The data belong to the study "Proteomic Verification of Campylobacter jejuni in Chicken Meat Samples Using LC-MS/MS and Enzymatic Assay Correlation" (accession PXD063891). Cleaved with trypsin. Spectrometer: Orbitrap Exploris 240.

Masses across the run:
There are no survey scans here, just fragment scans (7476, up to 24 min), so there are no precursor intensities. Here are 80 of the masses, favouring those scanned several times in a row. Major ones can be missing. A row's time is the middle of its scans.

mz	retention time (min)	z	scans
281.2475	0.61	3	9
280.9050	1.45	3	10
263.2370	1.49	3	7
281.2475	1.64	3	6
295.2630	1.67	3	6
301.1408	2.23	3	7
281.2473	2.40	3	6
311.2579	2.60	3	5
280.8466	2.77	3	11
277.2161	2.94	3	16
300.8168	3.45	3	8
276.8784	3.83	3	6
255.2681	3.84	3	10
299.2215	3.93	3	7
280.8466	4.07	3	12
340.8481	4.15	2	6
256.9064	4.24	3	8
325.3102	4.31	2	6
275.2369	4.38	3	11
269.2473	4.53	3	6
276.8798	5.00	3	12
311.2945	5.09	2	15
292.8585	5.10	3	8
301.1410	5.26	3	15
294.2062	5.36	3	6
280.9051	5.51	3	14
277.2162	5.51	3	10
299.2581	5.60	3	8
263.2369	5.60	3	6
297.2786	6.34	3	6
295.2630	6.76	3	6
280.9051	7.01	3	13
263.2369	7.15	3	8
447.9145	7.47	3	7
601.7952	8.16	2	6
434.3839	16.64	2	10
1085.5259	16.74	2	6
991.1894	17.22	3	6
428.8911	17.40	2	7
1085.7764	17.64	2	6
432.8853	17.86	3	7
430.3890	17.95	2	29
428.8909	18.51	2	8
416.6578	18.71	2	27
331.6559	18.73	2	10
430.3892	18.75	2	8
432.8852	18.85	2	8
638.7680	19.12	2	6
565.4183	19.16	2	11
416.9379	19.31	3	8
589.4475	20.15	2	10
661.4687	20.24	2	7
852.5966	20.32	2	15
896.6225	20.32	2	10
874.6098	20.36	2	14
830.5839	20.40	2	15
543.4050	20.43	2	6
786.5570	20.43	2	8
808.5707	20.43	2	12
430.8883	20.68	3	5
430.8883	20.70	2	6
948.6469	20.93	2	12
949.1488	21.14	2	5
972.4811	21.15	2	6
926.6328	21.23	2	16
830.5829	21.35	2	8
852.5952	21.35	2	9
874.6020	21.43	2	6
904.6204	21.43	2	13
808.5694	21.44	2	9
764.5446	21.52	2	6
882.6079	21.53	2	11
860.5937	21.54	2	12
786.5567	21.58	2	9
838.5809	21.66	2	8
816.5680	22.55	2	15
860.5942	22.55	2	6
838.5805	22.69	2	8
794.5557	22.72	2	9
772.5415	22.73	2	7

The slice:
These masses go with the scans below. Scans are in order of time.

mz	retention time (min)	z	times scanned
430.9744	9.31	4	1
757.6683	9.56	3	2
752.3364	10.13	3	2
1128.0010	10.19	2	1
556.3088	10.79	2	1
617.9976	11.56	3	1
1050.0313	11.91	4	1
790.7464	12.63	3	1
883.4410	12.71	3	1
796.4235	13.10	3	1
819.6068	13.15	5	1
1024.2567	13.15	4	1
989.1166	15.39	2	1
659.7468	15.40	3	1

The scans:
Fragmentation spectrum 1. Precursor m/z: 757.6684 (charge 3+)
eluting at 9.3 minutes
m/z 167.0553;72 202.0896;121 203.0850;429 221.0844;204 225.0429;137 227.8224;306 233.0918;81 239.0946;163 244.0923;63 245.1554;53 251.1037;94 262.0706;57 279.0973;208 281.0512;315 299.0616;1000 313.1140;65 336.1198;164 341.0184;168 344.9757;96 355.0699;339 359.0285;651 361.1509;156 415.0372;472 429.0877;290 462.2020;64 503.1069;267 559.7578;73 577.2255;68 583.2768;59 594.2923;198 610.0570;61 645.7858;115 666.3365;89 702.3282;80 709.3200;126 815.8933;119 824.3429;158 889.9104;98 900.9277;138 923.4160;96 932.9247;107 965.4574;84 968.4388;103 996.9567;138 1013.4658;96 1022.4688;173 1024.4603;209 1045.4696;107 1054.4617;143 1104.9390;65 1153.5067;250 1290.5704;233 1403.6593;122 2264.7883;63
Candidates:
1. YDGASM[+15.9949]VQLHETVDDGTGTMK | 99%
Annotation: {"y11": 1153.5067, "y12": 1290.5704, "y10": 1024.4603, "b2": 279.0973, "y6": 594.2923, "y20-CH4SO 2+": 1022.4688, "b3": 336.1198, "y8": 824.3429, "y20 2+": 1054.4617, "y19 2+": 996.9567, "y17-CH4SO 2+": 900.9277, "y7": 709.3200, "y13": 1403.6593, "y15 2+": 815.8933, "y12 2+": 645.7858, "y20-H2O 2+": 1045.4696, "y17 2+": 932.9247, "y18 2+": 968.4388, "y9": 923.4160, "a2": 251.1037, "y13 2+": 702.3282, "b10 2+": 559.7578, "b6-CH4SO": 577.2255, "SM[+15.9949]VQ internal": 462.2020, "DGA internal": 244.0923}

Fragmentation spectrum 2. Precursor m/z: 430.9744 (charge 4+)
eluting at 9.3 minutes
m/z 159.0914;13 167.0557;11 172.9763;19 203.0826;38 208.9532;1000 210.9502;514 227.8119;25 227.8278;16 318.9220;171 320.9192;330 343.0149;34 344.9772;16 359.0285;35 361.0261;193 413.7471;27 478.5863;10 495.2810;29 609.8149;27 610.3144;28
Candidates:
1. TWSKNDYPRIEVGR | 90%
Annotation: {"y8 2+": 495.2810, "y10 2+ M+1": 610.3144, "y7 2+": 413.7471, "y10 2+": 609.8149, "immonium W": 159.0914, "y12 3+": 478.5863}

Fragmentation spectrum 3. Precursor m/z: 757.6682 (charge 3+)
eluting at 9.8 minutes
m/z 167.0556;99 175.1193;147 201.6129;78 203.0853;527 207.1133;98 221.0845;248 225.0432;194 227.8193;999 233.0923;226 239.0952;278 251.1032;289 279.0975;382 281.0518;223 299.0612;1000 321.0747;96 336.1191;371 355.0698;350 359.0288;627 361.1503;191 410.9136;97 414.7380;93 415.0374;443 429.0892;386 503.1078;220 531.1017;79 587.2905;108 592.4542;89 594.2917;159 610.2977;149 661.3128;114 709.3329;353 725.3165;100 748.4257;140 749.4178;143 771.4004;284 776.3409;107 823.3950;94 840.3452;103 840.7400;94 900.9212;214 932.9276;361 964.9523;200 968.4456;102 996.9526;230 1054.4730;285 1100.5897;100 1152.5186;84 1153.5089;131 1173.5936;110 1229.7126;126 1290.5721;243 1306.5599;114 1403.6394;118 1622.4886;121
Same precursor as scan 1. The peaks in common include scan 1's y6, y11, y12, y13, y17 2+, y18 2+, y19 2+ and y20 2+.
Candidates:
1. YDGASM[+15.9949]VQLHETVDDGTGTMK | 50%
2. YDGASMVQLHETVDDGTGTM[+15.9949]K | 35%
Localization is not certain.
Annotation (top candidate): {"b2": 279.0975, "b3": 336.1191, "y17 2+": 932.9276, "a2": 251.1032, "y20 2+": 1054.4730, "y12": 1290.5721, "y19 2+": 996.9526, "y17-CH4SO 2+": 900.9212, "y19-CH4SO 2+": 964.9523, "y6": 594.2917, "y11": 1153.5089, "y13": 1403.6394, "y18 2+": 968.4456}

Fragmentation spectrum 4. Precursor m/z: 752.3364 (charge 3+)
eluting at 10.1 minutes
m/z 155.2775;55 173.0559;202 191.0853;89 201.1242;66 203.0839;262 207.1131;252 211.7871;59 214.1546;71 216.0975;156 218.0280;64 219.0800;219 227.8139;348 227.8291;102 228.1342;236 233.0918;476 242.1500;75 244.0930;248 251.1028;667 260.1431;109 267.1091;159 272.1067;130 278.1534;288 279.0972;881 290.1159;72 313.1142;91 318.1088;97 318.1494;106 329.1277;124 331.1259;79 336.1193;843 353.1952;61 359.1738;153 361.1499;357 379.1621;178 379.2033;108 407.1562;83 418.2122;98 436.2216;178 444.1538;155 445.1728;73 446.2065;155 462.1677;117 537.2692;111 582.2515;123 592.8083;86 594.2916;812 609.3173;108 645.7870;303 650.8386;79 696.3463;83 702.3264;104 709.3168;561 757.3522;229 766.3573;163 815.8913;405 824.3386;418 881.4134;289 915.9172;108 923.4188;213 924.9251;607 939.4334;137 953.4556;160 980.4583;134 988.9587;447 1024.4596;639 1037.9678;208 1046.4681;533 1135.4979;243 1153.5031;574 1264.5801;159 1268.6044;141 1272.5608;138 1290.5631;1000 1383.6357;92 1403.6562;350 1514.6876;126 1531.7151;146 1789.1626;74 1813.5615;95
Relative to scan 1, the neutral mass is about 16.00 Da lighter. Shared peaks include scan 1's y9, y10, y11, y12, y12 2+, y13, y13 2+ and y15 2+. Moved by the same mass, divided by the ion's charge: that scan's y17 2+ to 924.9251, y19 2+ to 988.9587, y20 2+ to 1046.4681.
Candidates:
1. YDGASMVQLHETVDDGTGTMK | 99%
Annotation: {"y12": 1290.5631, "b2": 279.0972, "b3": 336.1193, "y6": 594.2916, "a2": 251.1028, "y10": 1024.4596, "y17 2+": 924.9251, "y11": 1153.5031, "y7": 709.3168, "y20 2+": 1046.4681, "y19 2+": 988.9587, "y8": 824.3386, "y15 2+": 815.8913, "y13": 1403.6562, "y12 2+": 645.7870, "y16 2+": 881.4134, "y2": 278.1534, "DGA internal": 244.0930, "y11-H2O": 1135.4979, "VQ internal": 228.1342, "y14-H2O 2+": 757.3522, "SM internal": 219.0800, "y9": 923.4188, "y20-NH3 2+": 1037.9678, "DG internal": 173.0559, "a4": 379.1621, "y4": 436.2216, "y14 2+": 766.3573, "HE internal": 267.1091, "GAS internal": 216.0975, "SMVQ internal": 446.2065, "MVQ internal": 359.1738, "y14": 1531.7151, "y12-H2O": 1272.5608, "ASM-H2O internal": 272.1067, "y14-NH3": 1514.6876, "y5": 537.2692, "y2-H2O": 260.1431, "y3": 379.2033, "y17-H2O 2+": 915.9172, "SMV internal": 318.1494, "y13 2+": 702.3264, "y4-H2O": 418.2122, "b3-H2O": 318.1088, "SM-CO internal": 191.0853, "b4": 407.1562, "DGAS internal": 331.1259, "QL internal": 242.1500, "ASM internal": 290.1159, "QL-CO internal": 214.1546, "TV internal": 201.1242}

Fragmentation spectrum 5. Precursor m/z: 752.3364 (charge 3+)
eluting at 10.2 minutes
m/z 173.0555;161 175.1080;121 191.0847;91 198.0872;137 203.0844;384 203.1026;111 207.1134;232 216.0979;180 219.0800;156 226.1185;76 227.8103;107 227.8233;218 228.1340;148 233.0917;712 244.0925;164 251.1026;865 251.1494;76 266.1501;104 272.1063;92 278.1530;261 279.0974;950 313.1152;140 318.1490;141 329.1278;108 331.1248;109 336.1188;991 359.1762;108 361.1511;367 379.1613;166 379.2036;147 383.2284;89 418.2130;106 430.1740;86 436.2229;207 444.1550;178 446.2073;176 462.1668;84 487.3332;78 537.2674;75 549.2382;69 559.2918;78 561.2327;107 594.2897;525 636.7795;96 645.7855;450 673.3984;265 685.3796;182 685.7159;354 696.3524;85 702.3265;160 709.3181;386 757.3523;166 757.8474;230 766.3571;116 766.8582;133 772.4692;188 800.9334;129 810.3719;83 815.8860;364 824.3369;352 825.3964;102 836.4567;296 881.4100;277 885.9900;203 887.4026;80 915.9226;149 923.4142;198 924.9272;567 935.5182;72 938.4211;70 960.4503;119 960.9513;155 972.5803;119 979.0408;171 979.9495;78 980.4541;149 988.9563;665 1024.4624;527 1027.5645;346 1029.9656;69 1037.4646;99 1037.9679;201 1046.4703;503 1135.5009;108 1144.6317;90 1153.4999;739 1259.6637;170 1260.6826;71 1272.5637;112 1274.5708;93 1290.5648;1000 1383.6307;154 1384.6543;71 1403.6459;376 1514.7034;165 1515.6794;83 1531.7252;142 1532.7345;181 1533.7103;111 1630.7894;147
Same precursor as scan 4 and at about the same time. Shared peaks include that scan's y13, y13 2+, y14 2+, y15 2+, y16 2+, y17 2+, y19 2+ and y20 2+.
Candidates:
1. YDGASMVQLHETVDDGTGTMK | 99%
Annotation: {"y12": 1290.5648, "b3": 336.1188, "b2": 279.0974, "a2": 251.1026, "y11": 1153.4999, "y19 2+": 988.9563, "y17 2+": 924.9272, "y10": 1024.4624, "y6": 594.2897, "y20 2+": 1046.4703, "y12 2+": 645.7855, "y7": 709.3181, "y13": 1403.6459, "y15 2+": 815.8860, "y16 2+": 881.4100, "y2": 278.1530, "y14-NH3 2+": 757.8474, "y4": 436.2229, "y20-H2O 2+ M+1": 1037.9679, "y9": 923.4142, "GAS internal": 216.0979, "SMVQ internal": 446.2073, "y14-H2O 2+": 757.3523, "DGA internal": 244.0925, "DG internal": 173.0555, "y13 2+": 702.3265, "SM internal": 219.0800, "y18 2+ M+1": 960.9513, "y19-H2O 2+ M+1": 980.4541, "y17-H2O 2+": 915.9226, "VQ internal": 228.1340, "y3": 379.2036, "SMV internal": 318.1490, "GAS-H2O internal": 198.0872, "y14 2+ M+1": 766.8582, "y18 2+": 960.4503, "y14 2+": 766.3571, "y12-H2O": 1272.5637, "DGAS internal": 331.1248, "y11-H2O": 1135.5009, "MVQ internal": 359.1762, "y4-H2O": 418.2130, "y20-H2O 2+": 1037.4646, "y12-H2O 2+": 636.7795, "SM-CO internal": 191.0847, "y19-H2O 2+": 979.9495, "LH internal": 251.1494, "y5": 537.2674}

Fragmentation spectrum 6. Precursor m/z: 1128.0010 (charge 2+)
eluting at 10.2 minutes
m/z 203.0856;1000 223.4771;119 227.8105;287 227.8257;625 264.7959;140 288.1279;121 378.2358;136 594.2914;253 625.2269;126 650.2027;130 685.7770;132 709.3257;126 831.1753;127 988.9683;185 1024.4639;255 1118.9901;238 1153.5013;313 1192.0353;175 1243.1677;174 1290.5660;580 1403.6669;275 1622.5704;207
Same neutral mass as scan 4, at another charge and at about the same time. Recurring here: that scan's y6, y7, y10, y11, y12, y13 and y19 2+.
Candidates:
1. YDGASMVQLHETVDDGTGTMK | 90%
Annotation: {"y12": 1290.5660, "y11": 1153.5013, "y13": 1403.6669, "y10": 1024.4639, "y6": 594.2914, "precursor-H2O 2+": 1118.9901, "y19 2+": 988.9683, "y7": 709.3257, "b6": 625.2269}

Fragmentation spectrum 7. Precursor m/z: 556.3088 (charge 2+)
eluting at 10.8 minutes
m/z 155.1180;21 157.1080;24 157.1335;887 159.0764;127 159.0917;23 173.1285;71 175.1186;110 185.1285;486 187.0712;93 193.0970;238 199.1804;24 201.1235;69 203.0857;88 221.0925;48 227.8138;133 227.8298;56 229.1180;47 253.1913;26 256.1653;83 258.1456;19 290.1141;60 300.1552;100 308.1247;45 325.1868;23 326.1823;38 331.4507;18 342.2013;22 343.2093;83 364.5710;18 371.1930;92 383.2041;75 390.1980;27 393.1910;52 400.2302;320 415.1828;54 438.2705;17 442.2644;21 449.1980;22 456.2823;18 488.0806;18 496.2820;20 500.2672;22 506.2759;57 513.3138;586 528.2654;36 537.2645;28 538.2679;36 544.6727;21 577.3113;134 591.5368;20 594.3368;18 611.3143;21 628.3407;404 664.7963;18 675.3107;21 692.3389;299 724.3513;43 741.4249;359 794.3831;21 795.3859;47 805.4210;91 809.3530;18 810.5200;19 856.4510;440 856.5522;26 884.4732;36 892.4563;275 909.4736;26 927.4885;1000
Candidates:
1. ALADLDLGPAR | 99%
Annotation: {"y9": 927.4885, "a2": 157.1335, "y5": 513.3138, "b2": 185.1285, "y8": 856.4510, "y6": 628.3407, "y7": 741.4249, "y4": 400.2302, "AD-CO internal": 159.0764, "y1": 175.1186, "LAD internal": 300.1552, "AD internal": 187.0712, "b4": 371.1930, "y3": 343.2093, "b3": 256.1653, "y4-NH3": 383.2041, "DL-CO internal": 201.1235, "ADLD internal": 415.1828, "DL internal": 229.1180, "y3-NH3": 326.1823, "y9-H2O": 909.4736, "y1-H2O": 157.1080, "LDL internal": 342.2013, "y6-NH3": 611.3143, "y5-NH3": 496.2820}

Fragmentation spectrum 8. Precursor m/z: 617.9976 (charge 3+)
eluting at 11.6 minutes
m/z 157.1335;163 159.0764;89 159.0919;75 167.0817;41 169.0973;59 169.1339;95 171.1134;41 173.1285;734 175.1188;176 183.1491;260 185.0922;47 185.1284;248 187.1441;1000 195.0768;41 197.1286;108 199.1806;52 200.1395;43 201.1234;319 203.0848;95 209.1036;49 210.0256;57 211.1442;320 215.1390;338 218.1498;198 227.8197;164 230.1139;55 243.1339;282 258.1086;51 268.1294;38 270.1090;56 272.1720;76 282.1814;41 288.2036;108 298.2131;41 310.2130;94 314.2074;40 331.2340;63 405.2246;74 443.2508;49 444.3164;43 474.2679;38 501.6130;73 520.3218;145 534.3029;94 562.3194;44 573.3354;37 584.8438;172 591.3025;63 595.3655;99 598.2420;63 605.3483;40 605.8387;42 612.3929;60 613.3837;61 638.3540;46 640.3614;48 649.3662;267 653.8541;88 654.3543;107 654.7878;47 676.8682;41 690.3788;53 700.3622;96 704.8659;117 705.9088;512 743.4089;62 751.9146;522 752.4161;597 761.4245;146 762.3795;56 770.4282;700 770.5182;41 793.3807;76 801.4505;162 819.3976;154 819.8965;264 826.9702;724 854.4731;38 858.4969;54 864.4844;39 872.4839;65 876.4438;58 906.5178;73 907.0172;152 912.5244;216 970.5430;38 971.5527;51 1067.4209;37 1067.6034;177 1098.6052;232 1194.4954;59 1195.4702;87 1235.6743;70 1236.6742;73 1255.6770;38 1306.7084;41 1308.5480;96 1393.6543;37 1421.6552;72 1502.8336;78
Candidates:
1. GGTNVAPSTPGDLLFHIR | 25%
Annotation: {"y9": 1067.6034, "y1": 175.1188, "y2": 288.2036, "y9 2+": 534.3029, "y12 2+": 676.8682, "y11": 1255.6770, "y8": 970.5430}

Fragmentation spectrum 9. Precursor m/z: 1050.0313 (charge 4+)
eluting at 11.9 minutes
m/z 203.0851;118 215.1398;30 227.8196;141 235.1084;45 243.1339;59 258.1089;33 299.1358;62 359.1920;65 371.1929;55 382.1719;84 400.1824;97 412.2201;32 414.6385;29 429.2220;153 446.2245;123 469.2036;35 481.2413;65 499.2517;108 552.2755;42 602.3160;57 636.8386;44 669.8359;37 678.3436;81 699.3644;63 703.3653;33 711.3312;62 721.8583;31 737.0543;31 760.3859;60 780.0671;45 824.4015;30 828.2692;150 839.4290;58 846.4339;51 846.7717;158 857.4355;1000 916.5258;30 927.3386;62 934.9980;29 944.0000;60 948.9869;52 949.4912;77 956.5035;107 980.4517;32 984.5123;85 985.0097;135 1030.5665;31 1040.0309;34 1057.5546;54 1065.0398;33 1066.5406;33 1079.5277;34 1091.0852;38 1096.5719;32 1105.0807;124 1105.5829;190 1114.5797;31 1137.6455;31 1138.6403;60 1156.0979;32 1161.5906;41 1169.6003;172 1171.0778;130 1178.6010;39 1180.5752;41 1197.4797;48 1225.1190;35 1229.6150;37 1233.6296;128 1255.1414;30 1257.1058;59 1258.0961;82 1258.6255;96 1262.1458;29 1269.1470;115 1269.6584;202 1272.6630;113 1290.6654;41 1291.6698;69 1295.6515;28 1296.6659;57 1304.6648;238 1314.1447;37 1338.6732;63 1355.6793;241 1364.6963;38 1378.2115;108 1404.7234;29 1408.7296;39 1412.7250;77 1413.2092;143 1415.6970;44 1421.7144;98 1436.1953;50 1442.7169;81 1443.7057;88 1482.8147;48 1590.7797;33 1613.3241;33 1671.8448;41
Candidates:
1. IEVGRFTLNQNPINHYAQIEQAAFSPSNTVPGTGVSPDK | 99%
Annotation: {"y9": 857.4355, "y14": 1355.6793, "b23 2+": 1304.6648, "b22 2+ M+1": 1269.6584, "b19 2+ M+1": 1105.5829, "b20 2+": 1169.6003, "y9 2+": 429.2220, "b25-NH3 2+": 1413.2092, "b17 2+ M+1": 985.0097, "b21 2+": 1233.6296, "b19 2+": 1105.0807, "y4": 446.2245, "b22 2+": 1269.1470, "b11": 1272.6630, "b24 2+": 1378.2115, "QIEQ internal": 499.2517, "y10": 956.5035, "b25 2+": 1421.7144, "EQAA internal": 400.1824, "y13": 1258.6255, "b17 2+": 984.5123, "y14 2+": 678.3436, "y15": 1442.7169, "b16 2+ M+1": 949.4912, "y3": 359.1920, "b18 3+": 699.3644, "PSN internal": 299.1358, "y8": 760.3859, "b2": 243.1339, "y9-H2O": 839.4290, "y6": 602.3160, "QIE internal": 371.1929, "y11": 1057.5546, "b16 2+": 948.9869, "b22 3+": 846.4339, "b13": 1482.8147, "b20 3+": 780.0671, "YA internal": 235.1084, "b11 2+": 636.8386, "y14-NH3 2+": 669.8359, "b21-NH3 2+": 1225.1190, "b18-NH3 2+": 1040.0309, "EQ internal": 258.1089, "y7": 703.3653, "b19-NH3 2+": 1096.5719, "NTVP internal": 412.2201, "b9": 1030.5665, "y15 2+": 721.8583, "b19 3+": 737.0543, "b8": 916.5258, "a2": 215.1398, "b23-H2O 2+": 1295.6515}

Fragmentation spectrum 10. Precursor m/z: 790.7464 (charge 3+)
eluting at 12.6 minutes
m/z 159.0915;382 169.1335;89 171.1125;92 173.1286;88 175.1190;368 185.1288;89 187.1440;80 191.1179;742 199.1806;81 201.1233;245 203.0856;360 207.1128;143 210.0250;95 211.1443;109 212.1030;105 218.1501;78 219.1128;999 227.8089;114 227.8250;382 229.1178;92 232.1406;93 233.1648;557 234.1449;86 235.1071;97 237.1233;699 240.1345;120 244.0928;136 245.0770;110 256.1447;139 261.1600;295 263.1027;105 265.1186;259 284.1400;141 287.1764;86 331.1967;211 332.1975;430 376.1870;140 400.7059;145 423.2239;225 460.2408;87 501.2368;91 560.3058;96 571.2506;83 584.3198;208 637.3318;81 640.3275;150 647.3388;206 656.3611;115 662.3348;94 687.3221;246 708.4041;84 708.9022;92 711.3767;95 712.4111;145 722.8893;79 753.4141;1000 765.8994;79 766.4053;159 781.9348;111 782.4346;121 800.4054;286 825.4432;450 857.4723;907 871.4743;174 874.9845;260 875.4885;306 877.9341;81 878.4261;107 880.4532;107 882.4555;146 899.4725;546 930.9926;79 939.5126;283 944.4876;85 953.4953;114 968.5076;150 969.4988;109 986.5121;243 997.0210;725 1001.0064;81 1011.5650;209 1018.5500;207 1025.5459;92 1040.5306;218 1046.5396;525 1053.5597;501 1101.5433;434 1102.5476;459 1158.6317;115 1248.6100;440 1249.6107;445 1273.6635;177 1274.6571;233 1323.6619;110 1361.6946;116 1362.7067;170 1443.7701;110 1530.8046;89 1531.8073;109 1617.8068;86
Candidates:
1. RTDQWIVFPWSAEPPVEPSK with an M+1 precursor | 90%
Annotation: {"y7": 753.4141, "b7": 899.4725, "b8": 1046.5396, "immonium W": 159.0915, "b6": 800.4054, "b5": 687.3221, "y10": 1040.5306, "y3": 331.1967, "a8": 1018.5500, "a7": 871.4743, "y8": 882.4555, "b6 2+": 400.7059, "y6": 656.3611, "y9": 953.4953, "y12": 1323.6619, "y12 2+": 662.3348, "b4": 501.2368, "y4": 460.2408, "y2": 234.1449}

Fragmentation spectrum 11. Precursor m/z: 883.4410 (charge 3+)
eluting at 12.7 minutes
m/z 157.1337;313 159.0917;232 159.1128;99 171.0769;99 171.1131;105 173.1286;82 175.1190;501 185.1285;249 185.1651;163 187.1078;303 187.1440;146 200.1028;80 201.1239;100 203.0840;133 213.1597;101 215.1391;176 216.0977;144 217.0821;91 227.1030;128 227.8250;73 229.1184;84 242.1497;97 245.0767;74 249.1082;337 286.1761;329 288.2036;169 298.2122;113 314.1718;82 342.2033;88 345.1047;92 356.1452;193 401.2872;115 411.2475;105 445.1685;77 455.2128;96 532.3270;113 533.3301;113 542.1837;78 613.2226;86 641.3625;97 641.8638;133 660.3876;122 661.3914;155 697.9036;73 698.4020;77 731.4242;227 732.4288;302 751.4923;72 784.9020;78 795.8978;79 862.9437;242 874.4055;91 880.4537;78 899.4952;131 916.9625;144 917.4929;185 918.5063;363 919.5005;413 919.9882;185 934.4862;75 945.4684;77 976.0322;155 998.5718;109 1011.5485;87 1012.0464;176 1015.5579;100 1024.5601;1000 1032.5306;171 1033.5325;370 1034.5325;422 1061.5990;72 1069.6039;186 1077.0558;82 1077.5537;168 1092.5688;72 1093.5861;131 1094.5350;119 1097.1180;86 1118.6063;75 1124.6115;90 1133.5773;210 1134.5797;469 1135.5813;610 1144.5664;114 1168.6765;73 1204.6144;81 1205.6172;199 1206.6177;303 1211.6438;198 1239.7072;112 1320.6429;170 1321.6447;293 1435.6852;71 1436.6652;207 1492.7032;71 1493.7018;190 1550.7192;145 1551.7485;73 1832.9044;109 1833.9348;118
Candidates:
1. RKGWSYGVIALDEDLEPEEVLTE | 90%
Annotation: {"y2": 249.1082, "immonium W": 159.0917, "b16 2+": 916.9625, "b19 2+": 1094.5350, "b16": 1832.9044, "b14 2+": 795.8978, "b10": 1118.6063, "b8": 934.4862}

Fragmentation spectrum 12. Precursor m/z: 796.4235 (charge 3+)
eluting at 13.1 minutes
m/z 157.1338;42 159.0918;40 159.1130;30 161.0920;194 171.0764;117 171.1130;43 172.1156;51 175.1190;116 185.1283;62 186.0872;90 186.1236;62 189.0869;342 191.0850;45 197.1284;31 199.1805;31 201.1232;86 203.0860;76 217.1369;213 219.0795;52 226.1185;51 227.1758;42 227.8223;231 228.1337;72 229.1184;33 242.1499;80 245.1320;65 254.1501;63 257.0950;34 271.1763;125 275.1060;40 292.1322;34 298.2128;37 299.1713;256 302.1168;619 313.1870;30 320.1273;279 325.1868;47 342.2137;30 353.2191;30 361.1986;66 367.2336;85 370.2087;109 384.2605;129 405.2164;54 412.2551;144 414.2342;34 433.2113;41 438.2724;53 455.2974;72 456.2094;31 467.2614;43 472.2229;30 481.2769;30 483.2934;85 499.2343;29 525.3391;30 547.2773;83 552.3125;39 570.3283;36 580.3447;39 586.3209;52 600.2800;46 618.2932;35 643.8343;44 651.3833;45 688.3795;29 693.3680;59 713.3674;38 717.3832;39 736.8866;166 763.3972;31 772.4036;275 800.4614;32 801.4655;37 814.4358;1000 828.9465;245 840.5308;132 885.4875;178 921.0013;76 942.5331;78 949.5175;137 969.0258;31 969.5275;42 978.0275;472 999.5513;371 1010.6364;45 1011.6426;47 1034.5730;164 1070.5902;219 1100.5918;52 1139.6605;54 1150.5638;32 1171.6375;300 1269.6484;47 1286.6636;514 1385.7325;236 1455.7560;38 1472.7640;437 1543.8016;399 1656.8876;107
Candidates:
1. TSMLGGALLASVDTAGKPGLWWR | 99%
Annotation: {"y6": 814.4358, "b3-H2O": 302.1168, "y11": 1286.6636, "y19 2+": 978.0275, "y13": 1472.7640, "y14": 1543.8016, "y8": 999.5513, "b2": 189.0869, "y10": 1171.6375, "b3": 320.1273, "y14 2+": 772.4036, "LGGA internal": 299.1713, "y15 2+": 828.9465, "y12": 1385.7325, "y9": 1070.5902, "ML-CO internal": 217.1369, "a2": 161.0920, "y16 2+": 885.4875, "y13 2+": 736.8866, "y20 2+": 1034.5730, "y18 2+": 949.5175, "b2-H2O": 171.0764, "y1": 175.1190, "y15": 1656.8876, "GGA internal": 186.0872, "y3": 547.2773, "GAL internal": 242.1499, "y7": 942.5331, "b20 2+": 921.0013, "LGG internal": 228.1337, "y2": 361.1986, "ML internal": 245.1320, "AL internal": 185.1283, "GK internal": 186.1236, "y12 2+": 693.3680, "a4": 405.2164, "y10 2+": 586.3209, "SM internal": 219.0795, "y11-NH3": 1269.6484, "b7-H2O": 600.2800, "SM-CO internal": 191.0850, "y11 2+": 643.8343, "LG internal": 171.1130, "LL internal": 227.1758, "AL-CO internal": 157.1338, "y19-H2O 2+ M+1": 969.5275, "b4": 433.2113, "immonium W": 159.0918, "y5": 717.3832, "b8-H2O": 713.3674, "ALL internal": 298.2128, "b7": 618.2932, "a3": 292.1322, "y14-H2O 2+": 763.3972, "LL-CO internal": 199.1805, "y19-H2O 2+": 969.0258, "b5-H2O": 472.2229}

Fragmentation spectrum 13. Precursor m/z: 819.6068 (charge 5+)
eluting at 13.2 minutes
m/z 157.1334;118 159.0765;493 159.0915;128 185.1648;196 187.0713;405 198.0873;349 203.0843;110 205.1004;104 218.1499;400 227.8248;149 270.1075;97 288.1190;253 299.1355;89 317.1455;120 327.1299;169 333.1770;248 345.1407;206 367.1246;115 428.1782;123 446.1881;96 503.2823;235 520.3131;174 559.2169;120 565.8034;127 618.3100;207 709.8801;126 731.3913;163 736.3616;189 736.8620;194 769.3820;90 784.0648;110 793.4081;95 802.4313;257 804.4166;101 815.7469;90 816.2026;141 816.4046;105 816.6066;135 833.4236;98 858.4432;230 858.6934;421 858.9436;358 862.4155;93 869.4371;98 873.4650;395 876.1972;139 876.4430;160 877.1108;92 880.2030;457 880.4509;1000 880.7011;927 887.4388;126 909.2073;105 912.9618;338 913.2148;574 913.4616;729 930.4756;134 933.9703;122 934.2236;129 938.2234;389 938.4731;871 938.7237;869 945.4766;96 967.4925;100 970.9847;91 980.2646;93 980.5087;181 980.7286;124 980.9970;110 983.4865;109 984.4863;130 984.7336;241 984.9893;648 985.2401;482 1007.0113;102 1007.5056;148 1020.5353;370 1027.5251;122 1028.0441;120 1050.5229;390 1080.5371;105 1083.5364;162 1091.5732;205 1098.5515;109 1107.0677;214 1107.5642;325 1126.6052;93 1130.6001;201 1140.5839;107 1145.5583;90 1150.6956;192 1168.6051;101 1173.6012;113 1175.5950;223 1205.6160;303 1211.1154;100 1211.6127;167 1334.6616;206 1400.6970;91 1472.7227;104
Candidates:
1. GTGETMSGGRPTQAGTALAHLSWEILHENAFAALDAVDAK | 99%
Annotation: {"b2": 159.0765, "y2": 218.1499, "y9": 873.4650, "y19 2+": 1050.5229, "y10": 1020.5353, "b3-H2O": 198.0873, "y20 2+ M+1": 1107.5642, "y12": 1205.6160, "y8": 802.4313, "TGE internal": 288.1190, "y3": 333.1770, "y5": 503.2823, "y21 2+": 1175.5950, "y20 2+": 1107.0677, "y6": 618.3100, "y13": 1334.6616, "b4": 345.1407, "y11": 1091.5732, "y14 2+ M+1": 736.8620, "y14 2+": 736.3616, "b4-H2O": 327.1299, "y22 2+ M+1": 1211.6127, "y7": 731.3913, "y18 2+ M+1": 1007.5056, "precursor-NH3 5+": 816.2026, "precursor-NH3 5+ M+2": 816.6066, "immonium W": 159.0915, "b5-H2O": 428.1782, "b6-H2O": 559.2169, "a4": 317.1455, "y21 3+": 784.0648, "y20-NH3 2+": 1098.5515, "precursor-NH3 5+ M+1": 816.4046, "y18 2+": 1007.0113, "y22 2+": 1211.1154, "TGE-H2O internal": 270.1075, "b5": 446.1881}

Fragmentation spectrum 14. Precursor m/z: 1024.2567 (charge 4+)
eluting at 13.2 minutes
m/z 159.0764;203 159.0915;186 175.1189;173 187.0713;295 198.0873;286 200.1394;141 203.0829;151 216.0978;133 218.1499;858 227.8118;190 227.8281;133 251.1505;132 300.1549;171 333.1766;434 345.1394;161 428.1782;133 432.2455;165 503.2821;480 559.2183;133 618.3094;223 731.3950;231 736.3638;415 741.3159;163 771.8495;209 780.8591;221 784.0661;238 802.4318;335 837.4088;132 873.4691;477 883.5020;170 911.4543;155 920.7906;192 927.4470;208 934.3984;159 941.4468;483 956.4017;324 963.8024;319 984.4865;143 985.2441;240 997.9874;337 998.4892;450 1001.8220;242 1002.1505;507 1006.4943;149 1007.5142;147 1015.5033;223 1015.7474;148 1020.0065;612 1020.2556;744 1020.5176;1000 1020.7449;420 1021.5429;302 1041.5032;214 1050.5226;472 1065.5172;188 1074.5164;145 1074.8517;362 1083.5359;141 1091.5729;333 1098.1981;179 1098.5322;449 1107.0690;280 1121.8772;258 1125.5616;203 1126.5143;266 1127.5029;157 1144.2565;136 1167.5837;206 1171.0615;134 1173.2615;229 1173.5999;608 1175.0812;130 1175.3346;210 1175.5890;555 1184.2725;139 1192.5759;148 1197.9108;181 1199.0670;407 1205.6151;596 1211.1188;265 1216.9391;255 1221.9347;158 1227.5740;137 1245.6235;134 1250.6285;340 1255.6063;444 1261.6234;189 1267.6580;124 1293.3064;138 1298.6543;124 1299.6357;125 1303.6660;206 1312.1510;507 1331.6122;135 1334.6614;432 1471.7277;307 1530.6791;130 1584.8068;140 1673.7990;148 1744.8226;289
The same neutral mass as scan 13, at another charge and at about the same time. Shared peaks include that scan's y12, y13, y14 2+, y19 2+, y20 2+, y21 2+, y21 3+ and y22 2+.
Candidates:
1. GTGETMSGGRPTQAGTALAHLSWEILHENAFAALDAVDAK | 99%
Annotation: {"y2": 218.1499, "precursor-NH3 4+ M+1": 1020.2556, "precursor-NH3 4+": 1020.0065, "y34 3+ M+1": 1173.5999, "y12": 1205.6151, "y21 2+": 1175.5890, "b29 3+ M+1": 1002.1505, "b26 2+": 1312.1510, "b20 2+": 941.4468, "y5": 503.2821, "y9": 873.4691, "y19 2+": 1050.5226, "y18-NH3 2+": 998.4892, "b32 3+ M+1": 1098.5322, "b25 2+": 1255.6063, "y3": 333.1766, "y13": 1334.6614, "y14 2+": 736.3638, "b24 2+": 1199.0670, "b31 3+ M+1": 1074.8517, "y36 3+": 1250.6285, "b21 2+": 997.9874, "y8": 802.4318, "y11": 1091.5729, "b28 3+": 963.8024, "y14": 1471.7277, "GE internal": 187.0713, "b19": 1744.8226, "b3-H2O": 198.0873, "y20 2+": 1107.0690, "y22 2+": 1211.1188, "b33 3+": 1121.8772, "y35 3+": 1216.9391, "b29 3+": 1001.8220, "y21 3+": 784.0661, "y7": 731.3950, "y34 3+": 1173.2615, "y6": 618.3094, "b17 2+": 780.8591, "b22 2+": 1041.5032, "b17-H2O 2+": 771.8495, "b2": 159.0764, "b27 3+": 920.7906, "immonium W": 159.0915, "b35 3+": 1197.9108, "b32 3+": 1098.1981, "ALD internal": 300.1549, "y4": 432.2455, "b4": 345.1394, "b10": 934.3984, "b18": 1673.7990, "b31 3+": 1074.5164, "y2-H2O": 200.1394, "y15": 1584.8068, "y33 3+": 1144.2565, "b14": 1331.6122, "b6-H2O": 559.2183, "b3": 216.0978, "b5-H2O": 428.1782, "HL internal": 251.1505, "b18 2+": 837.4088, "y23 2+": 1267.6580}

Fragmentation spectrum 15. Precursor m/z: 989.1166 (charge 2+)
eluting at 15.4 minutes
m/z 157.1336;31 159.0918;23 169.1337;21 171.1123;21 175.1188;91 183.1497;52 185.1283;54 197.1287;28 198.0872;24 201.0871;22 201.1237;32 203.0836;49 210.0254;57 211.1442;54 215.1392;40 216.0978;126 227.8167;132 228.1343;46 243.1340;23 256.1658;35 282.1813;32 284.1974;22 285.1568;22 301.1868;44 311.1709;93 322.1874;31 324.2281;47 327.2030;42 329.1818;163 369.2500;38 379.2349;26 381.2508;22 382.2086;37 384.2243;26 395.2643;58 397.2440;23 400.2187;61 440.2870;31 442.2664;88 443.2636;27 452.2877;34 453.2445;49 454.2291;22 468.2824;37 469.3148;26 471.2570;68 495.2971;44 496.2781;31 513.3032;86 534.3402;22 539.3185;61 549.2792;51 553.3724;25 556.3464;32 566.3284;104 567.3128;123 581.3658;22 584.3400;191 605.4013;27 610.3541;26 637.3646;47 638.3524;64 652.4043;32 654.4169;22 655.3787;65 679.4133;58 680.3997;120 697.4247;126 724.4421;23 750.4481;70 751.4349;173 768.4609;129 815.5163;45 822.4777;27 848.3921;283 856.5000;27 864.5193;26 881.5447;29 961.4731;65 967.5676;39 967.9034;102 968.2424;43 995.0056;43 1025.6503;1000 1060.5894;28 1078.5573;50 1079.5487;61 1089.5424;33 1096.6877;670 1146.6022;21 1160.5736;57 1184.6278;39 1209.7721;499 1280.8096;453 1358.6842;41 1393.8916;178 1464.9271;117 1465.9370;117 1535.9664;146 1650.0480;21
Candidates:
1. NTLIAALAIAPLPAILVFR | 99%
Annotation: {"y9": 1025.6503, "y10": 1096.6877, "y11": 1209.7721, "y12": 1280.8096, "b6": 584.3400, "y13": 1393.8916, "b8-NH3": 751.4349, "b3": 329.1818, "y15": 1535.9664, "b8": 768.4609, "b2": 216.0978, "b7": 697.4247, "b6-NH3": 567.3128, "b7-NH3": 680.3997, "y14 M+1": 1465.9370, "y14": 1464.9271, "b6-H2O": 566.3284, "b3-H2O": 311.1709, "y1": 175.1188, "b4": 442.2664, "b5": 513.3032, "b8-H2O": 750.4481, "IAPL internal": 395.2643, "b7-H2O": 679.4133, "PL internal": 211.1442, "IA internal": 185.1283, "PL-CO internal": 183.1497, "y7": 815.5163, "b5-H2O": 495.2971, "a3": 301.1868, "AALA internal": 327.2030, "TL internal": 215.1392, "LIAA internal": 369.2500, "IAA internal": 256.1658, "IAP internal": 282.1813, "a6": 556.3464, "b5-NH3": 496.2781, "y2": 322.1874, "IA-CO internal": 157.1336, "b9": 881.5447, "TL-H2O internal": 197.1287, "PLPAIL internal": 605.4013, "b9-NH3": 864.5193, "APLP internal": 379.2349, "b2-H2O": 198.0872, "y4": 534.3402}

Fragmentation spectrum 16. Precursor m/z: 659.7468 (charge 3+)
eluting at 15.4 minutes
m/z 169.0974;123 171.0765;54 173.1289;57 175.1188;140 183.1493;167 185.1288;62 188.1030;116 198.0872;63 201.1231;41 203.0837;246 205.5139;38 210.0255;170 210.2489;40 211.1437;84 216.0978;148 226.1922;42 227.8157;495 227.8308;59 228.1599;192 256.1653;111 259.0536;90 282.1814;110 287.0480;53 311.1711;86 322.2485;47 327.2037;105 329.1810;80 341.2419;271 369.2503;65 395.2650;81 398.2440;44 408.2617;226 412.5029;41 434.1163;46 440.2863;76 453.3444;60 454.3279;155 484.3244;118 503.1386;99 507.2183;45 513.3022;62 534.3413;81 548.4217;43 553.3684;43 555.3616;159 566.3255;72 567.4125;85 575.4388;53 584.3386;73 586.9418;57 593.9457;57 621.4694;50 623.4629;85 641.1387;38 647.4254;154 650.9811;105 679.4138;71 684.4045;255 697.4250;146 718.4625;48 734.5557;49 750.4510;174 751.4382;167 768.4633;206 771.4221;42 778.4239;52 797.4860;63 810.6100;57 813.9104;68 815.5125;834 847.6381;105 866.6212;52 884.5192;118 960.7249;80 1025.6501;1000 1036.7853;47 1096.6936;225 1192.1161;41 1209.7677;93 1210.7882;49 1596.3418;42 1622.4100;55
The same neutral mass as scan 15, in a different charge state and at about the same time. Recurring here: that scan's b7, b8, y1, y4, y7, y9, y10 and y11.
Candidates:
1. NTLIAALAIAPLPAILVFR | 99%
Annotation: {"y9": 1025.6501, "y7": 815.5125, "y7 2+": 408.2617, "y10": 1096.6936, "b8": 768.4633, "b8-H2O": 750.4510, "b8-NH3": 751.4382, "PL-CO internal": 183.1493, "y5": 647.4254, "b2": 216.0978, "b7": 697.4250, "y1": 175.1188, "AP internal": 169.0974, "a2": 188.1030, "IAA internal": 256.1653, "IAP internal": 282.1814, "AALA internal": 327.2037, "y11": 1209.7677, "b3-H2O": 311.1711, "PL internal": 211.1437, "IAPL internal": 395.2650, "y4": 534.3413, "b3": 329.1810, "b6": 584.3386, "b6-H2O": 566.3255, "b7-H2O": 679.4138, "LIAA internal": 369.2503, "b2-H2O": 198.0872, "b5": 513.3022, "IA internal": 185.1288, "y6": 718.4625}

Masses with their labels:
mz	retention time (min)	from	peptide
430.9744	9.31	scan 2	TWSKNDYPRIEVGR
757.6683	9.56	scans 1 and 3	YDGASM[+15.9949]VQLHETVDDGTGTMK
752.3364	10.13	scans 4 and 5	YDGASMVQLHETVDDGTGTMK
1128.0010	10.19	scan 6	YDGASMVQLHETVDDGTGTMK
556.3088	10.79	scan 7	ALADLDLGPAR
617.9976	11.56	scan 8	GGTNVAPSTPGDLLFHIR (only a guess)
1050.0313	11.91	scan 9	IEVGRFTLNQNPINHYAQIEQAAFSPSNTVPGTGVSPDK
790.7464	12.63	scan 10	RTDQWIVFPWSAEPPVEPSK with an M+1 precursor
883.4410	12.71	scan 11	RKGWSYGVIALDEDLEPEEVLTE
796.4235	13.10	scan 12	TSMLGGALLASVDTAGKPGLWWR
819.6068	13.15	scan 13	GTGETMSGGRPTQAGTALAHLSWEILHENAFAALDAVDAK
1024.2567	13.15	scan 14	GTGETMSGGRPTQAGTALAHLSWEILHENAFAALDAVDAK
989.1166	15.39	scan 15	NTLIAALAIAPLPAILVFR
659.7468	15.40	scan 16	NTLIAALAIAPLPAILVFR